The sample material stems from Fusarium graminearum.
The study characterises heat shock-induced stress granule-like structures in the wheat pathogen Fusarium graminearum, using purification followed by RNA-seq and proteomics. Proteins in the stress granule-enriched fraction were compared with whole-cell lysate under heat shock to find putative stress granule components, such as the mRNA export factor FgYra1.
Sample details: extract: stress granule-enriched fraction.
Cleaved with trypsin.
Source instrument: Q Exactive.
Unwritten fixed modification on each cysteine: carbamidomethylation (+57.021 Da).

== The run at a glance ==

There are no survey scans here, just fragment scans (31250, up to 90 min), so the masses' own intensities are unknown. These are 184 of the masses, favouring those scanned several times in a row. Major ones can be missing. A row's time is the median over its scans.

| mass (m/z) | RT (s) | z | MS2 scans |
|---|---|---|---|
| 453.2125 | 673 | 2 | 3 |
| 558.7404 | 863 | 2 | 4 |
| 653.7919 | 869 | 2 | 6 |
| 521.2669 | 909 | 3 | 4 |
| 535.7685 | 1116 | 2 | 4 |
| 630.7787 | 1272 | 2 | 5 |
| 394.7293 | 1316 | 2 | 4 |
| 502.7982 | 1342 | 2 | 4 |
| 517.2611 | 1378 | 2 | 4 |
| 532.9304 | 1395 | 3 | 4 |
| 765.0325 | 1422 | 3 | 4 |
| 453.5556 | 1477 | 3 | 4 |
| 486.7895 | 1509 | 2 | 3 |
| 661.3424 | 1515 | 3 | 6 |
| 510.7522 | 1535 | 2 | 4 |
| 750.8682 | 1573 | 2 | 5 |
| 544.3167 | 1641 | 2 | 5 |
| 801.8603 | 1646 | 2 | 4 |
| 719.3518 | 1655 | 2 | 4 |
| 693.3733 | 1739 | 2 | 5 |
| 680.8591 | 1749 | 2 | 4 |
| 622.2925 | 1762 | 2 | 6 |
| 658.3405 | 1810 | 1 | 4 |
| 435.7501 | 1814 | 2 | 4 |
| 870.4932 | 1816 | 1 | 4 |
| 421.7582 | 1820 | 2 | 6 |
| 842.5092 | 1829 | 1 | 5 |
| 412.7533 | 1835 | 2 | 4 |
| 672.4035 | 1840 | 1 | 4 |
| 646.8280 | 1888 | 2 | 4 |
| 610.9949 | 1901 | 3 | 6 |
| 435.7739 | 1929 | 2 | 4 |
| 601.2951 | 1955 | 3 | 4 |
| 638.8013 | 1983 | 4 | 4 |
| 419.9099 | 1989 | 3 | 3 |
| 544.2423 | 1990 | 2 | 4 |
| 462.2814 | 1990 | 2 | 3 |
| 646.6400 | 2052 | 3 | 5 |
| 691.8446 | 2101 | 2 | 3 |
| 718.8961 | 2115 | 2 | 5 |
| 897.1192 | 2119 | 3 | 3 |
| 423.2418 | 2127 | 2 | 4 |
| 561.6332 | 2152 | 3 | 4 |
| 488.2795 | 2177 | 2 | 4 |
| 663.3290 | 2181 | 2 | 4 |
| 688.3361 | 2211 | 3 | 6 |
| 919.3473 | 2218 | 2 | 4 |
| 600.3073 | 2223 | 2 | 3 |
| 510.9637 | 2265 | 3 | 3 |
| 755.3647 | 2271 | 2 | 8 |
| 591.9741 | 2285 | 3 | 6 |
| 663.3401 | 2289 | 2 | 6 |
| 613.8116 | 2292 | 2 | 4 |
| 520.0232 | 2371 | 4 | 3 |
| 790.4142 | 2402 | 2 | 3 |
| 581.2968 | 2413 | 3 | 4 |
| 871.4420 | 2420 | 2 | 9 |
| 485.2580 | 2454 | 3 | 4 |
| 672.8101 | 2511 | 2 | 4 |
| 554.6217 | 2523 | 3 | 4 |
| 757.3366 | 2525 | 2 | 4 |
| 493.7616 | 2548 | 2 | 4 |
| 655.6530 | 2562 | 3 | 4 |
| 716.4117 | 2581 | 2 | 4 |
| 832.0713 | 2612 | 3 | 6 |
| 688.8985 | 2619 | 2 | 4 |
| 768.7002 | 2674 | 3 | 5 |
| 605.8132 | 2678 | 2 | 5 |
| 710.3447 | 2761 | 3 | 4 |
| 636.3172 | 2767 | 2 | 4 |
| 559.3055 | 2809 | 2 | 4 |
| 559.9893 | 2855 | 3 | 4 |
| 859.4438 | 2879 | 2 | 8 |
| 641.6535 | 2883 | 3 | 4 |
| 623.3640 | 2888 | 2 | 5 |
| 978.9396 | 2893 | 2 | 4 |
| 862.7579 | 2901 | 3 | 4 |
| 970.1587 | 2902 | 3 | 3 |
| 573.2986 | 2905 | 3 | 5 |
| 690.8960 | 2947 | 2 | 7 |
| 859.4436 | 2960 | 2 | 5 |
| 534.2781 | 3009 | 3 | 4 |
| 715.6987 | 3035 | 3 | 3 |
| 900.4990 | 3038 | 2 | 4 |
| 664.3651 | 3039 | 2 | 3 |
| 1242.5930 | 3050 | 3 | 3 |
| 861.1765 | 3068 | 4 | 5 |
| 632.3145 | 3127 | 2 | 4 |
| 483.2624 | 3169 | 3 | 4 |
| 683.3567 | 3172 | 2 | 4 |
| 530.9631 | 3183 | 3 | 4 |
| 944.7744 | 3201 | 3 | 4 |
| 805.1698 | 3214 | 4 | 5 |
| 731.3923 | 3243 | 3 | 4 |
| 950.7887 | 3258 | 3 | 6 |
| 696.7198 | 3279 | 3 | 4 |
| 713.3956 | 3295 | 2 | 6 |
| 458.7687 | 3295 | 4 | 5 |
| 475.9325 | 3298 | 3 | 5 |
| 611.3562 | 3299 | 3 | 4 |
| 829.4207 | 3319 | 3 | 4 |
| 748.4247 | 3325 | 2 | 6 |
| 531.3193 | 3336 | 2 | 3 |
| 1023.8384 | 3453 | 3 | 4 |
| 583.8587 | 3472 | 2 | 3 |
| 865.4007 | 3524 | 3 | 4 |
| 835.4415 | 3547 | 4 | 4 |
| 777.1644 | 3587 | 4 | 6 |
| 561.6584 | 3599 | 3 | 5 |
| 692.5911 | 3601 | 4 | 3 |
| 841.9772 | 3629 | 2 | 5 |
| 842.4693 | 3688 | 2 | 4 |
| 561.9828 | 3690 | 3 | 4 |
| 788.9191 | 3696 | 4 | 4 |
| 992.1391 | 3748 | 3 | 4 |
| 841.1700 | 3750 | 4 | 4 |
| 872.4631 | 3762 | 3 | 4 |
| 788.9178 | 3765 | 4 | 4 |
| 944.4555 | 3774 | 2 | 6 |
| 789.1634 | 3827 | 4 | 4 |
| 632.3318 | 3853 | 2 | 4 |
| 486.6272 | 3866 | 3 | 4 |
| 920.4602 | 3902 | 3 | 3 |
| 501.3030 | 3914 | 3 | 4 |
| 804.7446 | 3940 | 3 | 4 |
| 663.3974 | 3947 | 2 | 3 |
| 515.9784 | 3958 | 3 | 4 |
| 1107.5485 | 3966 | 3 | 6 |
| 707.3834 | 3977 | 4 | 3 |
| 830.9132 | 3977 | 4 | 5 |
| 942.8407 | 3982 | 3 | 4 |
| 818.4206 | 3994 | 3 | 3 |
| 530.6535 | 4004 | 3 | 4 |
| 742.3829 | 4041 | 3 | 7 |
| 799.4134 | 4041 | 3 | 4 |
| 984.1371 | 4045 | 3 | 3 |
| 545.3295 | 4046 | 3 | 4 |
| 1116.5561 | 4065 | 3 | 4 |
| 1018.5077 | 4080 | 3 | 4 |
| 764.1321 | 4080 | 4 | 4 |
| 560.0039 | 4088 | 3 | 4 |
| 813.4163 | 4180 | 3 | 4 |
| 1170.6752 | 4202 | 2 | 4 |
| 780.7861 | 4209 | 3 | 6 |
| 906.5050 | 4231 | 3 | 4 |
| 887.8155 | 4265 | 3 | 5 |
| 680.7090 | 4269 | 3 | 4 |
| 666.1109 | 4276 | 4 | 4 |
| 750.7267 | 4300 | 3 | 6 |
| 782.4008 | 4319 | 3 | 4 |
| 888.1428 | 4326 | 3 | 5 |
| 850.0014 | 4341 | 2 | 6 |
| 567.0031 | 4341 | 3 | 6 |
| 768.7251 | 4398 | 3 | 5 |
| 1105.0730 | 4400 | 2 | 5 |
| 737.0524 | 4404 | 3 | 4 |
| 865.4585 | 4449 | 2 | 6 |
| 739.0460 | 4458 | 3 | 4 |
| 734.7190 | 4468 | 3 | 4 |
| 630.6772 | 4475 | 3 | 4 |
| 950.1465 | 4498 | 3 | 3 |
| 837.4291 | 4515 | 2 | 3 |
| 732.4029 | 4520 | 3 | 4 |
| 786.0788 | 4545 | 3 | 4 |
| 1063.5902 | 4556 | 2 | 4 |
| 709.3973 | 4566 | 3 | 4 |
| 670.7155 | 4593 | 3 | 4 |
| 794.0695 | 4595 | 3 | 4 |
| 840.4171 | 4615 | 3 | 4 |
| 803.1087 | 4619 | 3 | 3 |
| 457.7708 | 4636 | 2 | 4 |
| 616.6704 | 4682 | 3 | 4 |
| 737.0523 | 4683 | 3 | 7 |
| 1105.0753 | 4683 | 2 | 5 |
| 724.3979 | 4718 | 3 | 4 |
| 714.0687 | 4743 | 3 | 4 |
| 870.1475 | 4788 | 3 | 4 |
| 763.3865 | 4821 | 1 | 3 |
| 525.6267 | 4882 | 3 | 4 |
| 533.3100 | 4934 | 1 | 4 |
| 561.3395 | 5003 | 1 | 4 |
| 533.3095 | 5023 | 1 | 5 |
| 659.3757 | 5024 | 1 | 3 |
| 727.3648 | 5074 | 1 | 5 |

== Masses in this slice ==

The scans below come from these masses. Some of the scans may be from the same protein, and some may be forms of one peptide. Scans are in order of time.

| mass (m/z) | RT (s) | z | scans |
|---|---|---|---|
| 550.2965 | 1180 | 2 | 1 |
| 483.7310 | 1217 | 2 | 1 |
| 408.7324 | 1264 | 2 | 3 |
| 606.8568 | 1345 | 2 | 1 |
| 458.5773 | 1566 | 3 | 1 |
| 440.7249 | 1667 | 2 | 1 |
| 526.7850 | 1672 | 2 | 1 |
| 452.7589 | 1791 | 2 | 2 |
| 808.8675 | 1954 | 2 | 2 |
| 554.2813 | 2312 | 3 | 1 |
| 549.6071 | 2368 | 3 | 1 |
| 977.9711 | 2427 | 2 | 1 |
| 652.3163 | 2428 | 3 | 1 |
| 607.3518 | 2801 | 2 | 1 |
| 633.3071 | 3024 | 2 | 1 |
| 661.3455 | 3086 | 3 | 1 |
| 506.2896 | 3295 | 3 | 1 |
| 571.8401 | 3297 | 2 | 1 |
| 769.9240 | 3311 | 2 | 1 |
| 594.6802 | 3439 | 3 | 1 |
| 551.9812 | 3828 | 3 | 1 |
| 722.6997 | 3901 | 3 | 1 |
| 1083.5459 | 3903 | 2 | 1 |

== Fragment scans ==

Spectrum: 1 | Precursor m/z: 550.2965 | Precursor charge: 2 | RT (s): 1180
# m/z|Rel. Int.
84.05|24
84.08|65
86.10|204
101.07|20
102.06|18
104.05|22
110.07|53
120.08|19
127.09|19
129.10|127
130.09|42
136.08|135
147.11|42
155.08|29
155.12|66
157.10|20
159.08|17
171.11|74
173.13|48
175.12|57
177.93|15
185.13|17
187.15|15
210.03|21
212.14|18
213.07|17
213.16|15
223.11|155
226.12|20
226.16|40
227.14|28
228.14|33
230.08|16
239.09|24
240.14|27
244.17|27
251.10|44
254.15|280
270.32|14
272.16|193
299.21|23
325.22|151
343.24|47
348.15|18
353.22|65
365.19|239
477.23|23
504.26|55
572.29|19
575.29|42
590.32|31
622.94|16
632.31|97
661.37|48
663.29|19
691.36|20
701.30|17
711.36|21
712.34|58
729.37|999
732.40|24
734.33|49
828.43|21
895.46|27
Ions assigned:
- 175.12: y1+
- 504.26: y5+
- 575.29: y6+
- 632.31: y7+
- 729.37: y8+
- 365.19: y8++
- 171.11: b2+
- 272.16: b3+
- 711.36: y8-H2O+
- 712.34: y8-NH3+
- 254.15: b3-H2O+
- 353.22: b4-H2O+
- 244.17: a3+
- 127.09: PG-CO internal
- 155.08: PG internal
- 159.08: GT internal
- 226.12: PGA internal
- 84.05: Imm-Q-NH3
- 86.10: Imm-L/I
- 101.07: Imm-Q
Peptide candidates:
1) LGTVPGAGGSQR (confident, 99%)
From: Probable enoyl-CoA hydratase, mitochondrial (FUG_LOCUS122074, A0A4U9F502, Gibberella zeae)

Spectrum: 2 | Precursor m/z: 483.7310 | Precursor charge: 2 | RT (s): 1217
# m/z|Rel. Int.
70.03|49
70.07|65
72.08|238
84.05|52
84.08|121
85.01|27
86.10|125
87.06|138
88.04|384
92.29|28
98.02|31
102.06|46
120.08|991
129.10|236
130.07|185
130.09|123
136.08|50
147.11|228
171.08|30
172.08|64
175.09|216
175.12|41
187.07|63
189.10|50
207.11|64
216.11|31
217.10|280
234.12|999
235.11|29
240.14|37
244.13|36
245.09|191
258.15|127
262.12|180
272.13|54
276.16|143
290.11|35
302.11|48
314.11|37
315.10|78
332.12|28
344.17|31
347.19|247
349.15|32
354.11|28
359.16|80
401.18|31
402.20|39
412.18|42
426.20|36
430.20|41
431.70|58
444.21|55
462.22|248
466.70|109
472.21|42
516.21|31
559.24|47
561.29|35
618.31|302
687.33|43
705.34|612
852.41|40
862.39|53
Ions assigned:
- 147.11: y1+
- 276.16: y2+
- 347.19: y3+
- 462.22: y4+
- 561.29: y5+
- 618.31: y6+
- 705.34: y7+
- 852.41: y8+
- 262.12: b2+
- 349.15: b3+
- 129.10: y1-H2O+
- 130.09: y1-NH3+
- 258.15: y2-H2O+
- 444.21: y4-H2O+
- 687.33: y7-H2O+
- 344.17: y7-H2O++
- 245.09: b2-NH3+
- 332.12: b3-NH3+
- 87.06: a1+
- 234.12: a2+
- 187.07: DA internal
- 207.11: FS-CO internal
- 217.10: FS-H2O internal
- 235.11: FS internal
- 244.13: SGV internal
- 272.13: GVD internal
- 359.16: SGVD internal
- 72.08: Imm-V
- 84.05: Imm-E-H2O
- 84.08: Imm-K-NH3
- 88.04: Imm-D
- 102.06: Imm-E
- 120.08: Imm-F
Peptide candidates:
1) NFSGVDAEK (confident, 99%)
From: Probable enoyl-CoA hydratase, mitochondrial (FUG_LOCUS122074, A0A4U9F502, Gibberella zeae)

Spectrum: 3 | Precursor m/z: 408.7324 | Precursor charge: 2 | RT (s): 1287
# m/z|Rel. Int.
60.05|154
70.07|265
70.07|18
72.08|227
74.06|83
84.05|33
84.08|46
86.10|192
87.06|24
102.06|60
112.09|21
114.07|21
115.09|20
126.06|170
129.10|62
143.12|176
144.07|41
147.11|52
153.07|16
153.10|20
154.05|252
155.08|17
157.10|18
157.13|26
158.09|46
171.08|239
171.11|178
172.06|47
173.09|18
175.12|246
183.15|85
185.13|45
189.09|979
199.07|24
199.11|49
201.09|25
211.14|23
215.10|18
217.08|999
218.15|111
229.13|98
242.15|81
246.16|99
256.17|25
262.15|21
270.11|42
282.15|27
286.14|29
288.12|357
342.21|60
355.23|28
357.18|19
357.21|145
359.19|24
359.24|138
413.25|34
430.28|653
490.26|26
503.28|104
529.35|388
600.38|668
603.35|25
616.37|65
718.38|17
Ions assigned:
- 175.12: y1+
- 246.16: y2+
- 359.24: y3+
- 430.28: y4+
- 529.35: y5+
- 600.38: y6+
- 217.08: b2+
- 288.12: b3+
- 158.09: y1-NH3+
- 229.13: y2-NH3+
- 342.21: y3-NH3+
- 413.25: y4-NH3+
- 199.07: b2-H2O+
- 270.11: b3-H2O+
- 60.05: a1+
- 189.09: a2+
- 143.12: AV-CO internal
- 157.13: AL-CO internal
- 171.11: AV internal
- 173.09: EA-CO internal
- 185.13: AL internal
- 201.09: EA internal
- 242.15: AVA internal
- 256.17: ALA internal
- 355.23: AVAL internal
- 72.08: Imm-V
- 84.05: Imm-E-H2O
- 86.10: Imm-L/I
- 102.06: Imm-E
- 112.09: Imm-R-NH3
Peptide candidates:
1) SEAVALAR (confident, 99%)
From: Uncharacterized protein (FUG_LOCUS133183, A0A4U9F3Q7, Gibberella zeae)

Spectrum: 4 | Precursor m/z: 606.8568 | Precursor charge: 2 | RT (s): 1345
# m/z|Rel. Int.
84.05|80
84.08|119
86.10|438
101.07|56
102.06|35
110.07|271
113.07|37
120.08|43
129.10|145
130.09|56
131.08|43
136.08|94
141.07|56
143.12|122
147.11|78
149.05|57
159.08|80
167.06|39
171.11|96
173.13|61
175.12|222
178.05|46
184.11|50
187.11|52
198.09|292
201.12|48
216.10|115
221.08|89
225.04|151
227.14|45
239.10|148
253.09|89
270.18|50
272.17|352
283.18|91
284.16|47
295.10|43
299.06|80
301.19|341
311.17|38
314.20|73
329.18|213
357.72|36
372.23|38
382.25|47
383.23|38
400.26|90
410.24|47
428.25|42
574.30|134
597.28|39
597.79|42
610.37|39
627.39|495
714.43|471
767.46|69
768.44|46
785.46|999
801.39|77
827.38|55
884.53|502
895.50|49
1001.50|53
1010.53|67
Ions assigned: -
Peptide candidates: no confident match

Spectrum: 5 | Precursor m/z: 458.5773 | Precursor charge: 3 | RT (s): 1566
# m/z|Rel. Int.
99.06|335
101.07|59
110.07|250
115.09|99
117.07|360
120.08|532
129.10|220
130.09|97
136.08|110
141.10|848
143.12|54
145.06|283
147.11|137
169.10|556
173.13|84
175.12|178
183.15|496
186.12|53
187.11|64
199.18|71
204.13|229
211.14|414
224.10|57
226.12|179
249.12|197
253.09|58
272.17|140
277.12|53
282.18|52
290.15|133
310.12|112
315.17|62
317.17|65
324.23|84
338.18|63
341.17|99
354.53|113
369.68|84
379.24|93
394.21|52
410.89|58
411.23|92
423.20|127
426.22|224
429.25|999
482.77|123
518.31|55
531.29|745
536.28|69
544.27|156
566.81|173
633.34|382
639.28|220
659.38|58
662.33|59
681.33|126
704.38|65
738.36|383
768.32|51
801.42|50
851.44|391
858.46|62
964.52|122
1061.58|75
Ions assigned:
- 147.11: y1+
- 204.13: y2+
- 429.25: y4+
- 544.27: y5+
- 681.33: y6+
- 341.17: y6++
- 738.36: y7+
- 369.68: y7++
- 851.44: y8+
- 426.22: y8++
- 964.52: y9+
- 482.77: y9++
- 1061.58: y10+
- 531.29: y10++
- 566.81: y11++
- 145.06: b2+
- 129.10: y1-H2O+
- 130.09: y1-NH3+
- 186.12: y2-H2O+
- 187.11: y2-NH3+
- 315.17: y3-NH3+
- 411.23: y4-H2O+
- 224.10: b3-H2O+
- 117.07: a2+
- 141.10: PA-CO internal
- 169.10: PA internal
- 183.15: PL-CO internal
- 211.14: PL internal
- 226.12: PQ internal
- 253.09: HD internal
- 282.18: APL internal
- 310.12: GHD internal
- 324.23: PLL internal
- 379.24: PAPL internal
- 423.20: LGHD internal
- 518.31: PLLGH internal
- 633.34: PLLGHD internal
- 101.07: Imm-Q
- 110.07: Imm-H
Peptide candidates:
1) GSPAPLLGHDPQGK (confident, 99%)
From: Glyoxylate reductase (FUG_LOCUS472478, A0A4E9EGX2, Gibberella zeae)

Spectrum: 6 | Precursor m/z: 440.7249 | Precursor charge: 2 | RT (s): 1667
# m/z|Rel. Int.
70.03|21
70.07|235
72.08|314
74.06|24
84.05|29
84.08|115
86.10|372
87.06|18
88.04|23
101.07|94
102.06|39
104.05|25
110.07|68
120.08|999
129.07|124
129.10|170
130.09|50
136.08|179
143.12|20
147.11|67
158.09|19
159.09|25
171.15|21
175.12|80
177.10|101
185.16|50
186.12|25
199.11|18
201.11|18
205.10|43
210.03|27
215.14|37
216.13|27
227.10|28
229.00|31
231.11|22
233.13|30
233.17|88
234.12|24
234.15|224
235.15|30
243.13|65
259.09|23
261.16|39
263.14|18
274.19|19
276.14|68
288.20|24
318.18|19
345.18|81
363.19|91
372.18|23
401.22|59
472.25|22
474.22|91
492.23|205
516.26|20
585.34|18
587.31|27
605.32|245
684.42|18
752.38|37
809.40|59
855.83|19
Ions assigned:
- 147.11: y1+
- 234.15: y2+
- 363.19: y3+
- 492.23: y4+
- 605.32: y5+
- 752.38: y6+
- 809.40: y7+
- 129.07: b2+
- 276.14: b3+
- 129.10: y1-H2O+
- 130.09: y1-NH3+
- 216.13: y2-H2O+
- 345.18: y3-H2O+
- 474.22: y4-H2O+
- 587.31: y5-H2O+
- 101.07: a2+
- 177.10: GF-CO internal
- 205.10: GF internal
- 215.14: LE-CO internal
- 233.17: FL-CO internal
- 243.13: LE internal
- 259.09: EE internal
- 261.16: FL internal
- 318.18: GFL internal
- 372.18: LEE internal
- 84.05: Imm-E-H2O
- 84.08: Imm-K-NH3
- 86.10: Imm-L/I
- 102.06: Imm-E
- 120.08: Imm-F
Peptide candidates:
1) AGFLEESK (confident, 99%)
From: Glyoxylate reductase (FUG_LOCUS472478, A0A4E9EGX2, Gibberella zeae)

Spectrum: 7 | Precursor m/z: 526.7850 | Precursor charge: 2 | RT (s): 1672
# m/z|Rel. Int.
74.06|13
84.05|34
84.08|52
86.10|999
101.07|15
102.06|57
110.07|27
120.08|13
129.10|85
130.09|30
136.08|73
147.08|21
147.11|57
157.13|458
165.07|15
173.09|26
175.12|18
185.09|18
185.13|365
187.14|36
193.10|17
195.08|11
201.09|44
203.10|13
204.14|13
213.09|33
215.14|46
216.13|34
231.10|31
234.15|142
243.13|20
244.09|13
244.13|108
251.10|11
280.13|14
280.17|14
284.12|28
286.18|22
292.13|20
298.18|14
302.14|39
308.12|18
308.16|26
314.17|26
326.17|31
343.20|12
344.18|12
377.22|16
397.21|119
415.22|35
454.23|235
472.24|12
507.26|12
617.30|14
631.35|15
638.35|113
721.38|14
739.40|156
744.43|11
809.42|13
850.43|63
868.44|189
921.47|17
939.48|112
Ions assigned:
- 147.11: y1+
- 234.15: y2+
- 397.21: y3+
- 454.23: y4+
- 638.35: y6+
- 739.40: y7+
- 868.44: y8+
- 939.48: y9+
- 185.13: b2+
- 314.17: b3+
- 415.22: b4+
- 129.10: y1-H2O+
- 130.09: y1-NH3+
- 216.13: y2-H2O+
- 507.26: y5-H2O+
- 721.38: y7-H2O+
- 850.43: y8-H2O+
- 921.47: y9-H2O+
- 157.13: a2+
- 286.18: a3+
- 173.09: AE-CO internal
- 187.14: TI-CO internal
- 201.09: AE internal
- 203.10: ET-CO internal
- 213.09: ET-H2O internal
- 215.14: TI internal
- 231.10: ET internal
- 251.10: YS internal
- 284.12: AET-H2O internal
- 292.13: AGY internal
- 302.14: AET internal
- 308.12: GYS internal
- 326.17: ETI-H2O internal
- 343.20: TIAG internal
- 344.18: ETI internal
- 74.06: Imm-T
- 84.05: Imm-E-H2O
- 84.08: Imm-K-NH3
- 86.10: Imm-L/I
- 102.06: Imm-E
- 136.08: Imm-Y
Peptide candidates:
1) LAETIAGYSK (confident, 99%)
From: Probable enoyl-CoA hydratase, mitochondrial (FUG_LOCUS122074, A0A4U9F502, Gibberella zeae)

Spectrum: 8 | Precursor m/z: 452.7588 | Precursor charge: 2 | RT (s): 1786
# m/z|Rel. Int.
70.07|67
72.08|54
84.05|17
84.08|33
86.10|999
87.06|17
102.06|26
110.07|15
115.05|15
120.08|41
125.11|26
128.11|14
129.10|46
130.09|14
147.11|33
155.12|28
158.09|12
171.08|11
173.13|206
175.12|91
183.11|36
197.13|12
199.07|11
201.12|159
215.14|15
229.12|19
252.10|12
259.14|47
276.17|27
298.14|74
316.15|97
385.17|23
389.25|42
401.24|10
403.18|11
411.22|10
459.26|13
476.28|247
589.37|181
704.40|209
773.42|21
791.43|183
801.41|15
Ions assigned:
- 175.12: y1+
- 276.17: y2+
- 389.25: y3+
- 476.28: y4+
- 589.37: y5+
- 229.12: b2+
- 316.15: b3+
- 158.09: y1-NH3+
- 259.14: y2-NH3+
- 459.26: y4-NH3+
- 298.14: b3-H2O+
- 411.22: b4-H2O+
- 201.12: a2+
- 197.13: IT-H2O internal
- 215.14: IT internal
- 401.24: SLSI internal
- 72.08: Imm-V
- 84.05: Imm-E-H2O
- 86.10: Imm-L/I
- 102.06: Imm-E
Peptide candidates:
1) VESLSITR (fairly confident, 95%)
From: Heterokaryon incompatibility domain-containing protein (FUG_LOCUS456573, A0A4E9EG50, Gibberella zeae)

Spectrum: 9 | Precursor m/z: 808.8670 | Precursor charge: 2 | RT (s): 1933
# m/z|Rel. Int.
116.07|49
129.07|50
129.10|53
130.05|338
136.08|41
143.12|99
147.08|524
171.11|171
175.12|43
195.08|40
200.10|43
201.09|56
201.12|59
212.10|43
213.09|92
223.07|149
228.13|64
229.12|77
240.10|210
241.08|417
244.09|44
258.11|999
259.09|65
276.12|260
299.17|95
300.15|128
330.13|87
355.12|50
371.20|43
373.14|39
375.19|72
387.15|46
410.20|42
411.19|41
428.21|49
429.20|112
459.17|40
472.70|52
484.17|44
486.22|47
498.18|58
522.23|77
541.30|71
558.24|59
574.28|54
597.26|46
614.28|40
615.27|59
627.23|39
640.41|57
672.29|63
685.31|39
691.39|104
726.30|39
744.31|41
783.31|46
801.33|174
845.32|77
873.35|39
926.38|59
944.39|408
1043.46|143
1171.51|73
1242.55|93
Ions assigned: -
Peptide candidates: unknown

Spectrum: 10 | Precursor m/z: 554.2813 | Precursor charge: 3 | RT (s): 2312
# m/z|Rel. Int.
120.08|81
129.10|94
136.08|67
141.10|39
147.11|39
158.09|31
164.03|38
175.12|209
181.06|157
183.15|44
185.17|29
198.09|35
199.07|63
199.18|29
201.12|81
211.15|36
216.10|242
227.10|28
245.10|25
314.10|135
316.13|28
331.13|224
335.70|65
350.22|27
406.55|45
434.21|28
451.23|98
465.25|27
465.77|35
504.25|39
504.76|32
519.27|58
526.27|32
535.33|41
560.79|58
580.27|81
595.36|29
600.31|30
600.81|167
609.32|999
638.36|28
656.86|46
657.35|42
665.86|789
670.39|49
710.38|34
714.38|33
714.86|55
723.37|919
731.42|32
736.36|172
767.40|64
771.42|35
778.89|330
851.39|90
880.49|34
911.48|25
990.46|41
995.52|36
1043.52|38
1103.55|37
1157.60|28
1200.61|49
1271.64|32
Ions assigned:
- 175.12: y1+
- 451.23: y3+
- 580.27: y4+
- 736.36: y6+
- 851.39: y7+
- 504.25: y8++
- 560.79: y9++
- 609.32: y10++
- 665.86: y11++
- 723.37: y12++
- 216.10: b2+
- 331.13: b3+
- 158.09: y1-NH3+
- 434.21: y3-NH3+
- 990.46: y8-NH3+
- 1103.55: y9-NH3+
- 1200.61: y10-NH3+
- 600.31: y10-H2O++
- 600.81: y10-NH3++
- 656.86: y11-H2O++
- 657.35: y11-NH3++
- 714.86: y12-NH3++
- 778.89: y13-NH3++
- 198.09: b2-H2O+
- 199.07: b2-NH3+
- 314.10: b3-NH3+
- 183.15: LP-CO internal
- 211.15: LP internal
- 638.36: PLRDGV internal
- 120.08: Imm-F
Peptide candidates:
1) SQDLPLRDGVEFER (confident, 99%)
From: Probable enoyl-CoA hydratase, mitochondrial (FUG_LOCUS122074, A0A4U9F502, Gibberella zeae)

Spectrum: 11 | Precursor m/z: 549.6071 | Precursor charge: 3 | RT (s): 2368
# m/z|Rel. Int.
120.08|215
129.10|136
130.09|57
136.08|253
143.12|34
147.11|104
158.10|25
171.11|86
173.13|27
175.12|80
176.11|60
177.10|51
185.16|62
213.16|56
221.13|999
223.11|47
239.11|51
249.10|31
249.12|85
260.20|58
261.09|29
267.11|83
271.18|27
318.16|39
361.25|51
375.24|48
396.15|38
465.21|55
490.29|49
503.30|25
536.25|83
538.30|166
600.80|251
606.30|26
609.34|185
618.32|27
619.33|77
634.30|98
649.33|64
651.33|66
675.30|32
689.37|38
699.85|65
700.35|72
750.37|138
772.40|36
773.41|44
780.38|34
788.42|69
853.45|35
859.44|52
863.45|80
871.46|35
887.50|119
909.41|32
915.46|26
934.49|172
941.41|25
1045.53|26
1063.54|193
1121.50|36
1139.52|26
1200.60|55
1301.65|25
Ions assigned:
- 147.11: y1+
- 260.20: y2+
- 361.25: y3+
- 490.29: y4+
- 619.33: y5+
- 750.37: y6+
- 863.45: y7+
- 934.49: y8+
- 1063.54: y9+
- 1200.60: y10+
- 600.80: y10++
- 1301.65: y11+
- 651.33: y11++
- 699.85: y12++
- 249.12: b2+
- 129.10: y1-H2O+
- 130.09: y1-NH3+
- 1045.53: y9-H2O+
- 1139.52: b10-H2O+
- 221.13: a2+
- 239.11: TH internal
- 249.10: HE-H2O internal
- 261.09: ME internal
- 267.11: HE internal
- 465.21: PTHE internal
- 536.25: PTHEA internal
- 649.33: PTHEAL internal
- 120.08: Imm-F
- 700.35: y12++ 13C
Peptide candidates:
1) TFPTHEALMEETLK (confident, 99%)
From: Probable enoyl-CoA hydratase, mitochondrial (FUG_LOCUS122074, A0A4U9F502, Gibberella zeae)

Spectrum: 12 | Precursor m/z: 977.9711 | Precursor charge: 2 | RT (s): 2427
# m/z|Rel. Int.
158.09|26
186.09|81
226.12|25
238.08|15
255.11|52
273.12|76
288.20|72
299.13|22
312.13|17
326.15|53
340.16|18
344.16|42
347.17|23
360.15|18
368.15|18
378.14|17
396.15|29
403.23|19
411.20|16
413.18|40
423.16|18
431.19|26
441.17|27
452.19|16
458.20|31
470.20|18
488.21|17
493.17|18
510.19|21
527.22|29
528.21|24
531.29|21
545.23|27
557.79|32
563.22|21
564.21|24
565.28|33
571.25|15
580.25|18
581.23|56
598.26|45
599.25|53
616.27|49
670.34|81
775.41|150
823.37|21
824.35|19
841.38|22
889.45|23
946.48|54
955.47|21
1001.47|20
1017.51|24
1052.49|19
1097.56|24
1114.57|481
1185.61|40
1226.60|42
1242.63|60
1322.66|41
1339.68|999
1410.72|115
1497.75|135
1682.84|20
Ions assigned:
- 288.20: y2+
- 403.23: y3+
- 531.29: y4+
- 775.41: y6+
- 889.45: y7+
- 946.48: y8+
- 1017.51: y9+
- 1114.57: y10+
- 557.79: y10++
- 1185.61: y11+
- 1242.63: y12+
- 1339.68: y13+
- 670.34: y13++
- 1410.72: y14+
- 1497.75: y15+
- 1682.84: y17+
- 186.09: b2+
- 273.12: b3+
- 458.20: b5+
- 545.23: b6+
- 616.27: b7+
- 841.38: b10+
- 1322.66: y13-NH3+
- 255.11: b3-H2O+
- 312.13: b4-H2O+
- 441.17: b5-NH3+
- 527.22: b6-H2O+
- 528.21: b6-NH3+
- 598.26: b7-H2O+
- 599.25: b7-NH3+
- 823.37: b10-H2O+
- 824.35: b10-NH3+
- 158.09: a2+
- 226.12: APG internal
- 340.16: PAGN internal
- 344.16: ASGQ internal
- 360.15: SGQS internal
- 488.21: PFQD internal
Peptide candidates:
1) NASGQSAPGAPAGNPFQDRI (confident, 99%)
From: Uncharacterized protein (FUG_LOCUS133183, A0A4U9F3Q7, Gibberella zeae)

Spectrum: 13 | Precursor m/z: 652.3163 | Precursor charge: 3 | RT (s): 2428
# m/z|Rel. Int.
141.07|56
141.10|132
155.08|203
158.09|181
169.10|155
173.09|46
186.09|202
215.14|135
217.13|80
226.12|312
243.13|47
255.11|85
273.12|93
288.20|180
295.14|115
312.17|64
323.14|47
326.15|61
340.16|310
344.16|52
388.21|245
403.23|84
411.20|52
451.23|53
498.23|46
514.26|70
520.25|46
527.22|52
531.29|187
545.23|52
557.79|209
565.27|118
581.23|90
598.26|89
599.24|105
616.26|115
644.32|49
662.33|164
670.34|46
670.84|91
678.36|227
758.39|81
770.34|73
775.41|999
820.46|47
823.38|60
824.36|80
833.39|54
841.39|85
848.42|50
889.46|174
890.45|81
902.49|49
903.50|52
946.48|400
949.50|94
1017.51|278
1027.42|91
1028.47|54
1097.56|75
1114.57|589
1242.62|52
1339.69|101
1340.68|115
The same neutral mass as scan 12, at another charge and at about the same time. The peaks in common include that scan's y7+, y8+, y9+, y10+, y10++, y12+, y13+ and y13++.
Ions assigned:
- 288.20: y2+
- 403.23: y3+
- 531.29: y4+
- 678.36: y5+
- 775.41: y6+
- 388.21: y6++
- 889.46: y7+
- 946.48: y8+
- 1017.51: y9+
- 1114.57: y10+
- 557.79: y10++
- 1242.62: y12+
- 1339.69: y13+
- 670.34: y13++
- 186.09: b2+
- 273.12: b3+
- 545.23: b6+
- 616.26: b7+
- 770.34: b9+
- 841.39: b10+
- 514.26: y4-NH3+
- 758.39: y6-NH3+
- 1097.56: y10-NH3+
- 255.11: b3-H2O+
- 527.22: b6-H2O+
- 598.26: b7-H2O+
- 599.24: b7-NH3+
- 823.38: b10-H2O+
- 824.36: b10-NH3+
- 158.09: a2+
- 141.10: AP-CO internal
- 155.08: PG internal
- 169.10: AP internal
- 226.12: APG internal
- 340.16: PAGN internal
- 344.16: ASGQ internal
- 451.23: PGAPAG internal
- 644.32: PFQDR internal
- 1340.68: y13+ 13C
Peptide candidates:
1) NASGQSAPGAPAGNPFQDRI (confident, 99%)
From: Uncharacterized protein (FUG_LOCUS133183, A0A4U9F3Q7, Gibberella zeae)

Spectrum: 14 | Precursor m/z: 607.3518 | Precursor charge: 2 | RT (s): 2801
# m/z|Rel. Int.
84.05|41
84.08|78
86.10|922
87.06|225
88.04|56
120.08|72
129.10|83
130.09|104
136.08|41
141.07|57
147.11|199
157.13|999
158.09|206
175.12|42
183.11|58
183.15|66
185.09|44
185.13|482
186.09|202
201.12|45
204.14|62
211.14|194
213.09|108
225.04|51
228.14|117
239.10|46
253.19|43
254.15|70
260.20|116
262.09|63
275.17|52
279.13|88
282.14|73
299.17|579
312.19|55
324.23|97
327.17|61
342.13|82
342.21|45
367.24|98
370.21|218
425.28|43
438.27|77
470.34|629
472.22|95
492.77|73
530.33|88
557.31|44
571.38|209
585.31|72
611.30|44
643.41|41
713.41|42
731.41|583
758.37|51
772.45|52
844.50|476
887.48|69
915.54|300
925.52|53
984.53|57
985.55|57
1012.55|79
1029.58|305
Ions assigned:
- 147.11: y1+
- 260.20: y2+
- 470.34: y4+
- 571.38: y5+
- 731.41: y6+
- 844.50: y7+
- 915.54: y8+
- 1029.58: y9+
- 185.13: b2+
- 299.17: b3+
- 370.21: b4+
- 129.10: y1-H2O+
- 130.09: y1-NH3+
- 713.41: y6-H2O+
- 1012.55: y9-NH3+
- 282.14: b3-NH3+
- 157.13: a2+
- 342.21: a4+
- 158.09: NA-CO internal
- 183.15: PL-CO internal
- 186.09: NA internal
- 211.14: PL internal
- 228.14: LN internal
- 262.09: CT internal
- 312.19: TPL internal
- 324.23: PLI internal
- 425.28: TPLI internal
- 472.22: LCTP internal
- 84.08: Imm-K-NH3
- 86.10: Imm-L/I
- 87.06: Imm-N
Peptide candidates:
1) ALNALCTPLIK (confident, 99%)
From: Probable enoyl-CoA hydratase, mitochondrial (FUG_LOCUS122074, A0A4U9F502, Gibberella zeae)
Likely also present: IDPDEIAALAGK, charge 2, m/z 606.83; its peaks: y2+ 204.14, y3+ 275.17, y6+ 530.33, y7+ 643.41, y8+ 772.45, y9+ 887.48

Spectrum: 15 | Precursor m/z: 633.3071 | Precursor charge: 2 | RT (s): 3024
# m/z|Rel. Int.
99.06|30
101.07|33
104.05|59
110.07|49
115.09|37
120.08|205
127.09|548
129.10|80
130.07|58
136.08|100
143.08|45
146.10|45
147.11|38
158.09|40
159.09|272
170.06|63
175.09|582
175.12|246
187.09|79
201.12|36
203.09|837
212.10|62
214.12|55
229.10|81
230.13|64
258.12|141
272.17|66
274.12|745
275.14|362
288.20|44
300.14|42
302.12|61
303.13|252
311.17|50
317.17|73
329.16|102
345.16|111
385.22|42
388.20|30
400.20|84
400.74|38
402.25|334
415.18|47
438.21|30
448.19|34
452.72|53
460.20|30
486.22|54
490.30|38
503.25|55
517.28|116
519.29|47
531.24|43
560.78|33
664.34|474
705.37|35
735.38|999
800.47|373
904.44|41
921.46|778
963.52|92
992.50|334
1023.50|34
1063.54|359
Ions assigned:
- 175.12: y1+
- 288.20: y2+
- 402.25: y3+
- 517.28: y4+
- 664.34: y5+
- 735.38: y6+
- 921.46: y7+
- 992.50: y8+
- 1063.54: y9+
- 203.09: b2+
- 274.12: b3+
- 345.16: b4+
- 531.24: b5+
- 158.09: y1-NH3+
- 385.22: y3-NH3+
- 904.44: y7-NH3+
- 452.72: y7-NH3++
- 175.09: a2+
- 317.17: a4+
- 503.25: a5+
- 115.09: AA-CO internal
- 143.08: AA internal
- 230.13: AW-CO internal
- 258.12: AW internal
- 329.16: AAW internal
- 400.20: AAWA internal
- 448.19: AFDN internal
- 460.20: MAAW internal
- 104.05: Imm-M
- 120.08: Imm-F
- 159.09: Imm-W
Peptide candidates:
1) AMAAWAFDNIR (confident, 99%)
From: Glyoxylate reductase (FUG_LOCUS472478, A0A4E9EGX2, Gibberella zeae)

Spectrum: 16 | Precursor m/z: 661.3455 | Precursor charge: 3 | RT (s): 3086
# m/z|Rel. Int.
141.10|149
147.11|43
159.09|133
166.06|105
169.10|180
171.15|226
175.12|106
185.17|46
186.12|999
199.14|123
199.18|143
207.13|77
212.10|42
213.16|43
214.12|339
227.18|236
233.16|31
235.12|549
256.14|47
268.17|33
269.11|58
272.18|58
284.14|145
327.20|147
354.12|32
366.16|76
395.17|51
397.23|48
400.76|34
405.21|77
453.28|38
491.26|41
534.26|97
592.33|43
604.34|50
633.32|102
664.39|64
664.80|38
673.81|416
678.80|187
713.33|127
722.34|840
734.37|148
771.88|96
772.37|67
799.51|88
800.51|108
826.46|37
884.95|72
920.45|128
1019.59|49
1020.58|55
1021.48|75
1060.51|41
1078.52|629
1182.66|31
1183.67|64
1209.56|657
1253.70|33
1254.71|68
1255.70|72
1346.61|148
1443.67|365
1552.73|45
Ions assigned:
- 175.12: y1+
- 405.21: y3+
- 534.26: y4+
- 633.32: y5+
- 734.37: y6+
- 920.45: y7+
- 1078.52: y9+
- 1209.56: y10+
- 1346.61: y11+
- 673.81: y11++
- 1443.67: y12+
- 722.34: y12++
- 771.88: y13++
- 884.95: y15++
- 214.12: b2+
- 327.20: b3+
- 1060.51: y9-H2O+
- 664.80: y11-H2O++
- 713.33: y12-H2O++
- 186.12: a2+
- 185.17: VL-CO internal
- 199.18: LL-CO internal
- 207.13: PH-CO internal
- 213.16: VL internal
- 227.18: LL internal
- 235.12: PH internal
- 269.11: HM internal
- 366.16: PHM internal
- 159.09: Imm-W
Peptide candidates:
1) NVLLVPHMGTWTVETER (confident, 99%)
From: Glyoxylate reductase (FUG_LOCUS472478, A0A4E9EGX2, Gibberella zeae)

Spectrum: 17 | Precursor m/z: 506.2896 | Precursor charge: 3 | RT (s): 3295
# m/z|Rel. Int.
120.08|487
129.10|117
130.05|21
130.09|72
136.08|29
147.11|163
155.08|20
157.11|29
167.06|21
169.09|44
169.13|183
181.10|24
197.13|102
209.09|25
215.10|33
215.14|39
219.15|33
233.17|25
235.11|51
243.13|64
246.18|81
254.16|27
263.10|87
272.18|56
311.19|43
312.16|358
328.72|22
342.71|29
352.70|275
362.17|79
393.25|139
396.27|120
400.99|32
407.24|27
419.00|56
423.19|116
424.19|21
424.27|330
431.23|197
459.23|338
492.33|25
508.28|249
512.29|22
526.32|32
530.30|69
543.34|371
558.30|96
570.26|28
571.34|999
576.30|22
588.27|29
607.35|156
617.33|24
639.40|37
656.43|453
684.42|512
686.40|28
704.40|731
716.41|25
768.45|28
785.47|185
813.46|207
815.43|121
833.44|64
Ions assigned:
- 147.11: y1+
- 246.18: y2+
- 393.25: y3+
- 197.13: y3++
- 508.28: y4+
- 607.35: y5+
- 704.40: y6+
- 352.70: y6++
- 833.44: y7+
- 254.16: b2+
- 311.19: b3+
- 424.27: b4+
- 571.34: b5+
- 684.42: b6+
- 342.71: b6++
- 813.46: b7+
- 407.24: b7++
- 129.10: y1-H2O+
- 130.09: y1-NH3+
- 686.40: y6-H2O+
- 815.43: y7-H2O+
- 396.27: a4+
- 543.34: a5+
- 656.43: a6+
- 785.47: a7+
- 155.08: PG internal
- 215.10: VD internal
- 215.14: LE-CO internal
- 235.11: DF-CO internal
- 243.13: LE internal
- 263.10: DF internal
- 312.16: PVD internal
- 362.17: VDF internal
- 459.23: PVDF internal
- 558.30: PVDFV internal
- 120.08: Imm-F
Peptide candidates:
1) RPGLFLEPVDFVK (confident, 99%)
From: Pyruvate carboxylase (FUG_LOCUS426006, A0A4U9FCY8, Gibberella zeae)

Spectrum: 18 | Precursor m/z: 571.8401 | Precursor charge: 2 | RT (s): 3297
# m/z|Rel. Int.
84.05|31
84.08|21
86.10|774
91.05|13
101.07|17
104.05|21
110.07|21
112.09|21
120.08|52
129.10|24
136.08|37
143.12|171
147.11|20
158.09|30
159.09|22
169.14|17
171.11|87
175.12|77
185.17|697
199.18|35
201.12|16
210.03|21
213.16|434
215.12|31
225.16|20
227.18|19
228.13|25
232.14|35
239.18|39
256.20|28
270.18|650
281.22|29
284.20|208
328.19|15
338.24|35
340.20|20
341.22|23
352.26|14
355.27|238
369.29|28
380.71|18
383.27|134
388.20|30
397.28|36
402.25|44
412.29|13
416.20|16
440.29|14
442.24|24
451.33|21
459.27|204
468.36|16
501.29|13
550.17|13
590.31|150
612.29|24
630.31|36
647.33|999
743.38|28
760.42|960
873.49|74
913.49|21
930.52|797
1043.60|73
Ions assigned:
- 175.12: y1+
- 232.14: y2+
- 402.25: y4+
- 459.27: y5+
- 590.31: y6+
- 647.33: y7+
- 760.42: y8+
- 380.71: y8++
- 873.49: y9+
- 930.52: y10+
- 1043.60: y11+
- 213.16: b2+
- 270.18: b3+
- 383.27: b4+
- 158.09: y1-NH3+
- 215.12: y2-NH3+
- 442.24: y5-NH3+
- 630.31: y7-NH3+
- 743.38: y8-NH3+
- 913.49: y10-NH3+
- 185.17: a2+
- 355.27: a4+
- 143.12: LG-CO internal
- 171.11: LG internal
- 199.18: IL-CO internal
- 227.18: IL internal
- 228.13: GGI internal
- 284.20: LGI internal
- 341.22: GILG internal
- 397.28: LGIL internal
- 86.10: Imm-L/I
- 104.05: Imm-M
- 112.09: Imm-R-NH3
Peptide candidates:
1) VLGILGMGGIGR (confident, 99%)
From: Glyoxylate reductase (FUG_LOCUS472478, A0A4E9EGX2, Gibberella zeae)

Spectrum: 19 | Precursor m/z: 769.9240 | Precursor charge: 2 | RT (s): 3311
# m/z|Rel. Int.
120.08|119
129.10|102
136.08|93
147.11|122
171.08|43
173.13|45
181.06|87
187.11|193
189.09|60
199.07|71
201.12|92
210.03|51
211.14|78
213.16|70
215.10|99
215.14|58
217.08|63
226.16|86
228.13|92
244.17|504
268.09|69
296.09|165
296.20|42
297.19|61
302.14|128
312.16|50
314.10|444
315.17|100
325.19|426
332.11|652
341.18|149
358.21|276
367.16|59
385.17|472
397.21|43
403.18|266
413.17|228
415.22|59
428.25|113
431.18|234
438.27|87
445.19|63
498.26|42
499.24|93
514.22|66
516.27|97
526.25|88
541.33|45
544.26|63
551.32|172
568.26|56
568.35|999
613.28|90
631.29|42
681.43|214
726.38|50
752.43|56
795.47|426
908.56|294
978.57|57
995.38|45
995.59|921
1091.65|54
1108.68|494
Ions assigned:
- 147.11: y1+
- 244.17: y2+
- 358.21: y3+
- 568.35: y5+
- 681.43: y6+
- 795.47: y7+
- 908.56: y8+
- 995.59: y9+
- 1108.68: y10+
- 217.08: b2+
- 332.11: b3+
- 431.18: b4+
- 544.26: b5+
- 631.29: b6+
- 129.10: y1-H2O+
- 226.16: y2-H2O+
- 341.18: y3-NH3+
- 551.32: y5-NH3+
- 978.57: y9-NH3+
- 1091.65: y10-NH3+
- 199.07: b2-H2O+
- 314.10: b3-H2O+
- 413.17: b4-H2O+
- 526.25: b5-H2O+
- 613.28: b6-H2O+
- 189.09: a2+
- 403.18: a4+
- 516.27: a5+
- 173.13: LS-CO internal
- 187.11: DV-CO internal
- 201.12: LS internal
- 211.14: LP internal
- 213.16: VL internal
- 215.10: DV internal
- 228.13: LN internal
- 302.14: SDV internal
- 315.17: SLN internal
- 325.19: NLP internal
- 415.22: SDVL internal
- 428.25: LSLN internal
- 438.27: LNLP internal
Peptide candidates:
1) ESDVLSLNLPLNPK (confident, 99%)
From: Glyoxylate reductase (FUG_LOCUS472478, A0A4E9EGX2, Gibberella zeae)

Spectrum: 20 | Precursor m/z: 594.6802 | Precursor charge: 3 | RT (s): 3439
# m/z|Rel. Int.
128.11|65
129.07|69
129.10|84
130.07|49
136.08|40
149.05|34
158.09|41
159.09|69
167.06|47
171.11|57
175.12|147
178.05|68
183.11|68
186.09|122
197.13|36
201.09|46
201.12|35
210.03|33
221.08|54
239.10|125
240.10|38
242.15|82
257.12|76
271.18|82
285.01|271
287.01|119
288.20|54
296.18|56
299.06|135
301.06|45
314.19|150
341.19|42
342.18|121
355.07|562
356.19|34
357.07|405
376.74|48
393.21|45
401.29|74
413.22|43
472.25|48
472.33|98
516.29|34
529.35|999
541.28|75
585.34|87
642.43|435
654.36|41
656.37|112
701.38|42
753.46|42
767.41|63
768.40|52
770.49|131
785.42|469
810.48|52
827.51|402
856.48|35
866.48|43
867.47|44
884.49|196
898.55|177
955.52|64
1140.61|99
Ions assigned:
- 175.12: y1+
- 288.20: y2+
- 401.29: y3+
- 472.33: y4+
- 529.35: y5+
- 642.43: y6+
- 770.49: y7+
- 827.51: y8+
- 898.55: y9+
- 472.25: b4+
- 585.34: b5+
- 656.37: b6+
- 785.42: b7+
- 393.21: b7++
- 884.49: b8+
- 955.52: b9+
- 1140.61: b11+
- 158.09: y1-NH3+
- 271.18: y2-NH3+
- 753.46: y7-NH3+
- 810.48: y8-NH3+
- 767.41: b7-H2O+
- 866.48: b8-H2O+
- 129.07: AG internal
- 171.11: VA internal
- 186.09: GQ internal
- 201.09: AE internal
- 242.15: QI internal
- 257.12: AGQ internal
- 356.19: QNL internal
Peptide candidates:
1) KTQNLAEVAGQIGAILR (confident, 99%)
From: Aminoglycoside phosphotransferase domain-containing protein (MDCFG202_LOCUS518681, A0A2H3GVQ2, Gibberella zeae)

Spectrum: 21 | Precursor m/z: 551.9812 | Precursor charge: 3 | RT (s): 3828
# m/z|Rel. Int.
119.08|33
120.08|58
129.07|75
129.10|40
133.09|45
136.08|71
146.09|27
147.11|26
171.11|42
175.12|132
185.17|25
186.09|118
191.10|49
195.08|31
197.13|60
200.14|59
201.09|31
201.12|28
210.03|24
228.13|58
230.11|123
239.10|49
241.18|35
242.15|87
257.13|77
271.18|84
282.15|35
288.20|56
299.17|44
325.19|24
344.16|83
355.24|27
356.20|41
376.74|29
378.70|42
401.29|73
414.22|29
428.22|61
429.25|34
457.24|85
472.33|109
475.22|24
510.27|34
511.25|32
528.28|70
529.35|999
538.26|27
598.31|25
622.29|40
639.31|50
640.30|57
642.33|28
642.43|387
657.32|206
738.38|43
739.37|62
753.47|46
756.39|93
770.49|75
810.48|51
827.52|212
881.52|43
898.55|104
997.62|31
Against scan 20, the neutral mass is about 128.10 Da lighter. The peaks in common include that scan's y2+, y3+, y4+, y5+, y6+, y7+, y8+ and y9+. Shifted by that mass: scan 20's b4+ to 344.16 (b3+ here), b5+ to 457.24 (b4+ here), b6+ to 528.28 (b5+ here), b7+ to 657.32 (b6+ here), b8+ to 756.39 (b7+ here).
Ions assigned:
- 175.12: y1+
- 288.20: y2+
- 401.29: y3+
- 472.33: y4+
- 529.35: y5+
- 642.43: y6+
- 770.49: y7+
- 827.52: y8+
- 898.55: y9+
- 997.62: y10+
- 230.11: b2+
- 344.16: b3+
- 457.24: b4+
- 528.28: b5+
- 657.32: b6+
- 756.39: b7+
- 271.18: y2-NH3+
- 753.47: y7-NH3+
- 810.48: y8-NH3+
- 881.52: y9-NH3+
- 510.27: b5-H2O+
- 639.31: b6-H2O+
- 640.30: b6-NH3+
- 738.38: b7-H2O+
- 739.37: b7-NH3+
- 429.25: a4+
- 129.07: AG internal
- 171.11: VA internal
- 186.09: GQ internal
- 200.14: NL-CO internal
- 201.09: AE internal
- 228.13: NL internal
- 242.15: QI internal
- 257.13: AGQ internal
- 299.17: NLA internal
- 355.24: IGAI internal
- 356.20: QNL internal
- 428.22: NLAE internal
Peptide candidates:
1) TQNLAEVAGQIGAILR (confident, 99%)
From: Aminoglycoside phosphotransferase domain-containing protein (MDCFG202_LOCUS518681, A0A2H3GVQ2, Gibberella zeae)

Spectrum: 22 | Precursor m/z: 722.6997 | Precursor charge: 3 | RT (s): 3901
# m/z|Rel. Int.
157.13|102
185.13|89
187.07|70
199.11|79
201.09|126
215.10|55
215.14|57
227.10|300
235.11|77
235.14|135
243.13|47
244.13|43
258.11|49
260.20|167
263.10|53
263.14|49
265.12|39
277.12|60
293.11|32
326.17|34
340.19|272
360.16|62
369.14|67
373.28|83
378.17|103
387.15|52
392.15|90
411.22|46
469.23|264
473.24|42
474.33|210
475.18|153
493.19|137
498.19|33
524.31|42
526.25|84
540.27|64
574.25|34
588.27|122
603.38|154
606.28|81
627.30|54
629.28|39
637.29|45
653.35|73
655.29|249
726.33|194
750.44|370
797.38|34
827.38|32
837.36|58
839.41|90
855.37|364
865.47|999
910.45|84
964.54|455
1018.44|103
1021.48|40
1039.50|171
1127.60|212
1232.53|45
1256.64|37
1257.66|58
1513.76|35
Ions assigned:
- 260.20: y2+
- 373.28: y3+
- 474.33: y4+
- 603.38: y5+
- 750.44: y6+
- 865.47: y7+
- 964.54: y8+
- 1127.60: y9+
- 1256.64: y10+
- 1513.76: y13+
- 185.13: b2+
- 411.22: b4+
- 524.31: b5+
- 653.35: b6+
- 839.41: b8+
- 910.45: b9+
- 1039.50: b10+
- 1021.48: b10-H2O+
- 157.13: a2+
- 187.07: EG internal
- 199.11: PE-CO internal
- 201.09: EA internal
- 215.10: VD internal
- 215.14: TL internal
- 227.10: PE internal
- 235.11: DF-CO internal
- 235.14: YV-CO internal
- 243.13: EL internal
- 258.11: GEA internal
- 263.10: DF internal
- 263.14: YV internal
- 265.12: EY-CO internal
- 277.12: FE internal
- 293.11: EY internal
- 340.19: PEL internal
- 378.17: YVD internal
- 387.15: EGEA internal
- 392.15: DFE internal
- 469.23: PELE internal
- 493.19: EAEY internal
- 526.25: PELEG internal
- 655.29: PELEGE internal
Peptide candidates:
1) LAPELEGEAEYVDFETLLK (confident, 99%)
From: Glyoxylate reductase (FUG_LOCUS472478, A0A4E9EGX2, Gibberella zeae)

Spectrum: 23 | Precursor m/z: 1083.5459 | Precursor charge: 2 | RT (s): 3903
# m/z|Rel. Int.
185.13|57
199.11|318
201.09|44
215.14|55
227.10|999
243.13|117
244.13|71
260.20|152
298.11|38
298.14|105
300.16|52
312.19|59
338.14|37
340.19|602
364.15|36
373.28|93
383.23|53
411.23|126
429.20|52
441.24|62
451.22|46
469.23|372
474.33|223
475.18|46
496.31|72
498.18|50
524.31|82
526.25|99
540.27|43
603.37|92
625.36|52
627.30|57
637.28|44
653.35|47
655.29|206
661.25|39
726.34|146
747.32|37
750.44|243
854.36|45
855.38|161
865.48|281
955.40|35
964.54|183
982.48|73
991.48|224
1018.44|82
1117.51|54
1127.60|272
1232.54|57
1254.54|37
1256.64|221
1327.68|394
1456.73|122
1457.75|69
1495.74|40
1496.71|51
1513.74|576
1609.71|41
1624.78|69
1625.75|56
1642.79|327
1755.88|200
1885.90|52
The same neutral mass as scan 22, at another charge and at about the same time. Recurring here: scan 22's y4+, y5+, y6+, y7+, y8+, y9+, y10+ and y13+.
Ions assigned:
- 260.20: y2+
- 373.28: y3+
- 474.33: y4+
- 603.37: y5+
- 750.44: y6+
- 865.48: y7+
- 964.54: y8+
- 1127.60: y9+
- 1256.64: y10+
- 1327.68: y11+
- 1456.73: y12+
- 1513.74: y13+
- 1642.79: y14+
- 1755.88: y15+
- 991.48: y17++
- 185.13: b2+
- 411.23: b4+
- 524.31: b5+
- 653.35: b6+
- 1495.74: y13-H2O+
- 1496.71: y13-NH3+
- 1624.78: y14-H2O+
- 1625.75: y14-NH3+
- 982.48: y17-H2O++
- 383.23: a4+
- 496.31: a5+
- 625.36: a6+
- 199.11: PE-CO internal
- 201.09: EA internal
- 215.14: TL internal
- 227.10: PE internal
- 243.13: EL internal
- 298.14: APE internal
- 300.16: LEG internal
- 340.19: PEL internal
- 364.15: AEY internal
- 429.20: ELEG internal
- 469.23: PELE internal
- 526.25: PELEG internal
- 655.29: PELEGE internal
Peptide candidates:
1) LAPELEGEAEYVDFETLLK (confident, 99%)
From: Glyoxylate reductase (FUG_LOCUS472478, A0A4E9EGX2, Gibberella zeae)

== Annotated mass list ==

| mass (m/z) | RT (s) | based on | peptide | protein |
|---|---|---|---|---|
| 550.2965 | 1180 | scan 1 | LGTVPGAGGSQR | Probable enoyl-CoA hydratase, mitochondrial (A0A4U9F502) |
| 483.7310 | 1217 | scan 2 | NFSGVDAEK | Probable enoyl-CoA hydratase, mitochondrial (A0A4U9F502) |
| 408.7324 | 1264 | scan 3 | SEAVALAR | Uncharacterized protein (A0A4U9F3Q7) |
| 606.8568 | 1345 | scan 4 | unassigned | - |
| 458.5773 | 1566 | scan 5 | GSPAPLLGHDPQGK | Glyoxylate reductase (A0A4E9EGX2) |
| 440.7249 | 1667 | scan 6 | AGFLEESK | Glyoxylate reductase (A0A4E9EGX2) |
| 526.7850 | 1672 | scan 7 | LAETIAGYSK | Probable enoyl-CoA hydratase, mitochondrial (A0A4U9F502) |
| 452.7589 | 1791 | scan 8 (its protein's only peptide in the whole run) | VESLSITR | Heterokaryon incompatibility domain-containing protein (A0A4E9EG50) (rests on one peptide) |
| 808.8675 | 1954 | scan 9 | unassigned | - |
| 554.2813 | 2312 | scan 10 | SQDLPLRDGVEFER | Probable enoyl-CoA hydratase, mitochondrial (A0A4U9F502) |
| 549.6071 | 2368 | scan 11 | TFPTHEALMEETLK | Probable enoyl-CoA hydratase, mitochondrial (A0A4U9F502) |
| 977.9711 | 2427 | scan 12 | NASGQSAPGAPAGNPFQDRI | Uncharacterized protein (A0A4U9F3Q7) |
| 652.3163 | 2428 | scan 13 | NASGQSAPGAPAGNPFQDRI | Uncharacterized protein (A0A4U9F3Q7) |
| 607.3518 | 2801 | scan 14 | ALNALCTPLIK | Probable enoyl-CoA hydratase, mitochondrial (A0A4U9F502) |
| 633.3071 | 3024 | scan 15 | AMAAWAFDNIR | Glyoxylate reductase (A0A4E9EGX2) |
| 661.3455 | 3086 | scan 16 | NVLLVPHMGTWTVETER | Glyoxylate reductase (A0A4E9EGX2) |
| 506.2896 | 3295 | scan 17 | RPGLFLEPVDFVK | Pyruvate carboxylase (A0A4U9FCY8) |
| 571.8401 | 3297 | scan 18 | VLGILGMGGIGR | Glyoxylate reductase (A0A4E9EGX2) |
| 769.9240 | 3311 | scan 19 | ESDVLSLNLPLNPK | Glyoxylate reductase (A0A4E9EGX2) |
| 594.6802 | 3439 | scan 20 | KTQNLAEVAGQIGAILR | Aminoglycoside phosphotransferase domain-containing protein (A0A2H3GVQ2) |
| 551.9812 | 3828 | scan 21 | TQNLAEVAGQIGAILR | Aminoglycoside phosphotransferase domain-containing protein (A0A2H3GVQ2) |
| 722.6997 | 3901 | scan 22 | LAPELEGEAEYVDFETLLK | Glyoxylate reductase (A0A4E9EGX2) |
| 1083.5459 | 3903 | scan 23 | LAPELEGEAEYVDFETLLK | Glyoxylate reductase (A0A4E9EGX2) |

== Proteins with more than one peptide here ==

- Scans 1, 2, 7, 10, 11 and 14: 6 peptides of Probable enoyl-CoA hydratase, mitochondrial (FUG_LOCUS122074, A0A4U9F502, Gibberella zeae). These scans cover residues 107-117, 218-229, 248-256, 263-286 and 299-312 of its 342 residues.
- Scans 3, 12 and 13: 2 peptides of Uncharacterized protein (FUG_LOCUS133183, A0A4U9F3Q7, Gibberella zeae). These scans cover residues 233-240 and 257-276 of its 276 residues.
- Scans 5, 6, 15, 16, 18, 19, 22 and 23: 7 peptides of Glyoxylate reductase (FUG_LOCUS472478, A0A4E9EGX2, Gibberella zeae). These scans cover residues 281-288, 407-432, 453-485 and 550-577 of its 596 residues.
- Scans 20 and 21: 2 peptides of Aminoglycoside phosphotransferase domain-containing protein (MDCFG202_LOCUS518681, A0A2H3GVQ2, Gibberella zeae). These scans cover residues 293-309 of its 340 residues.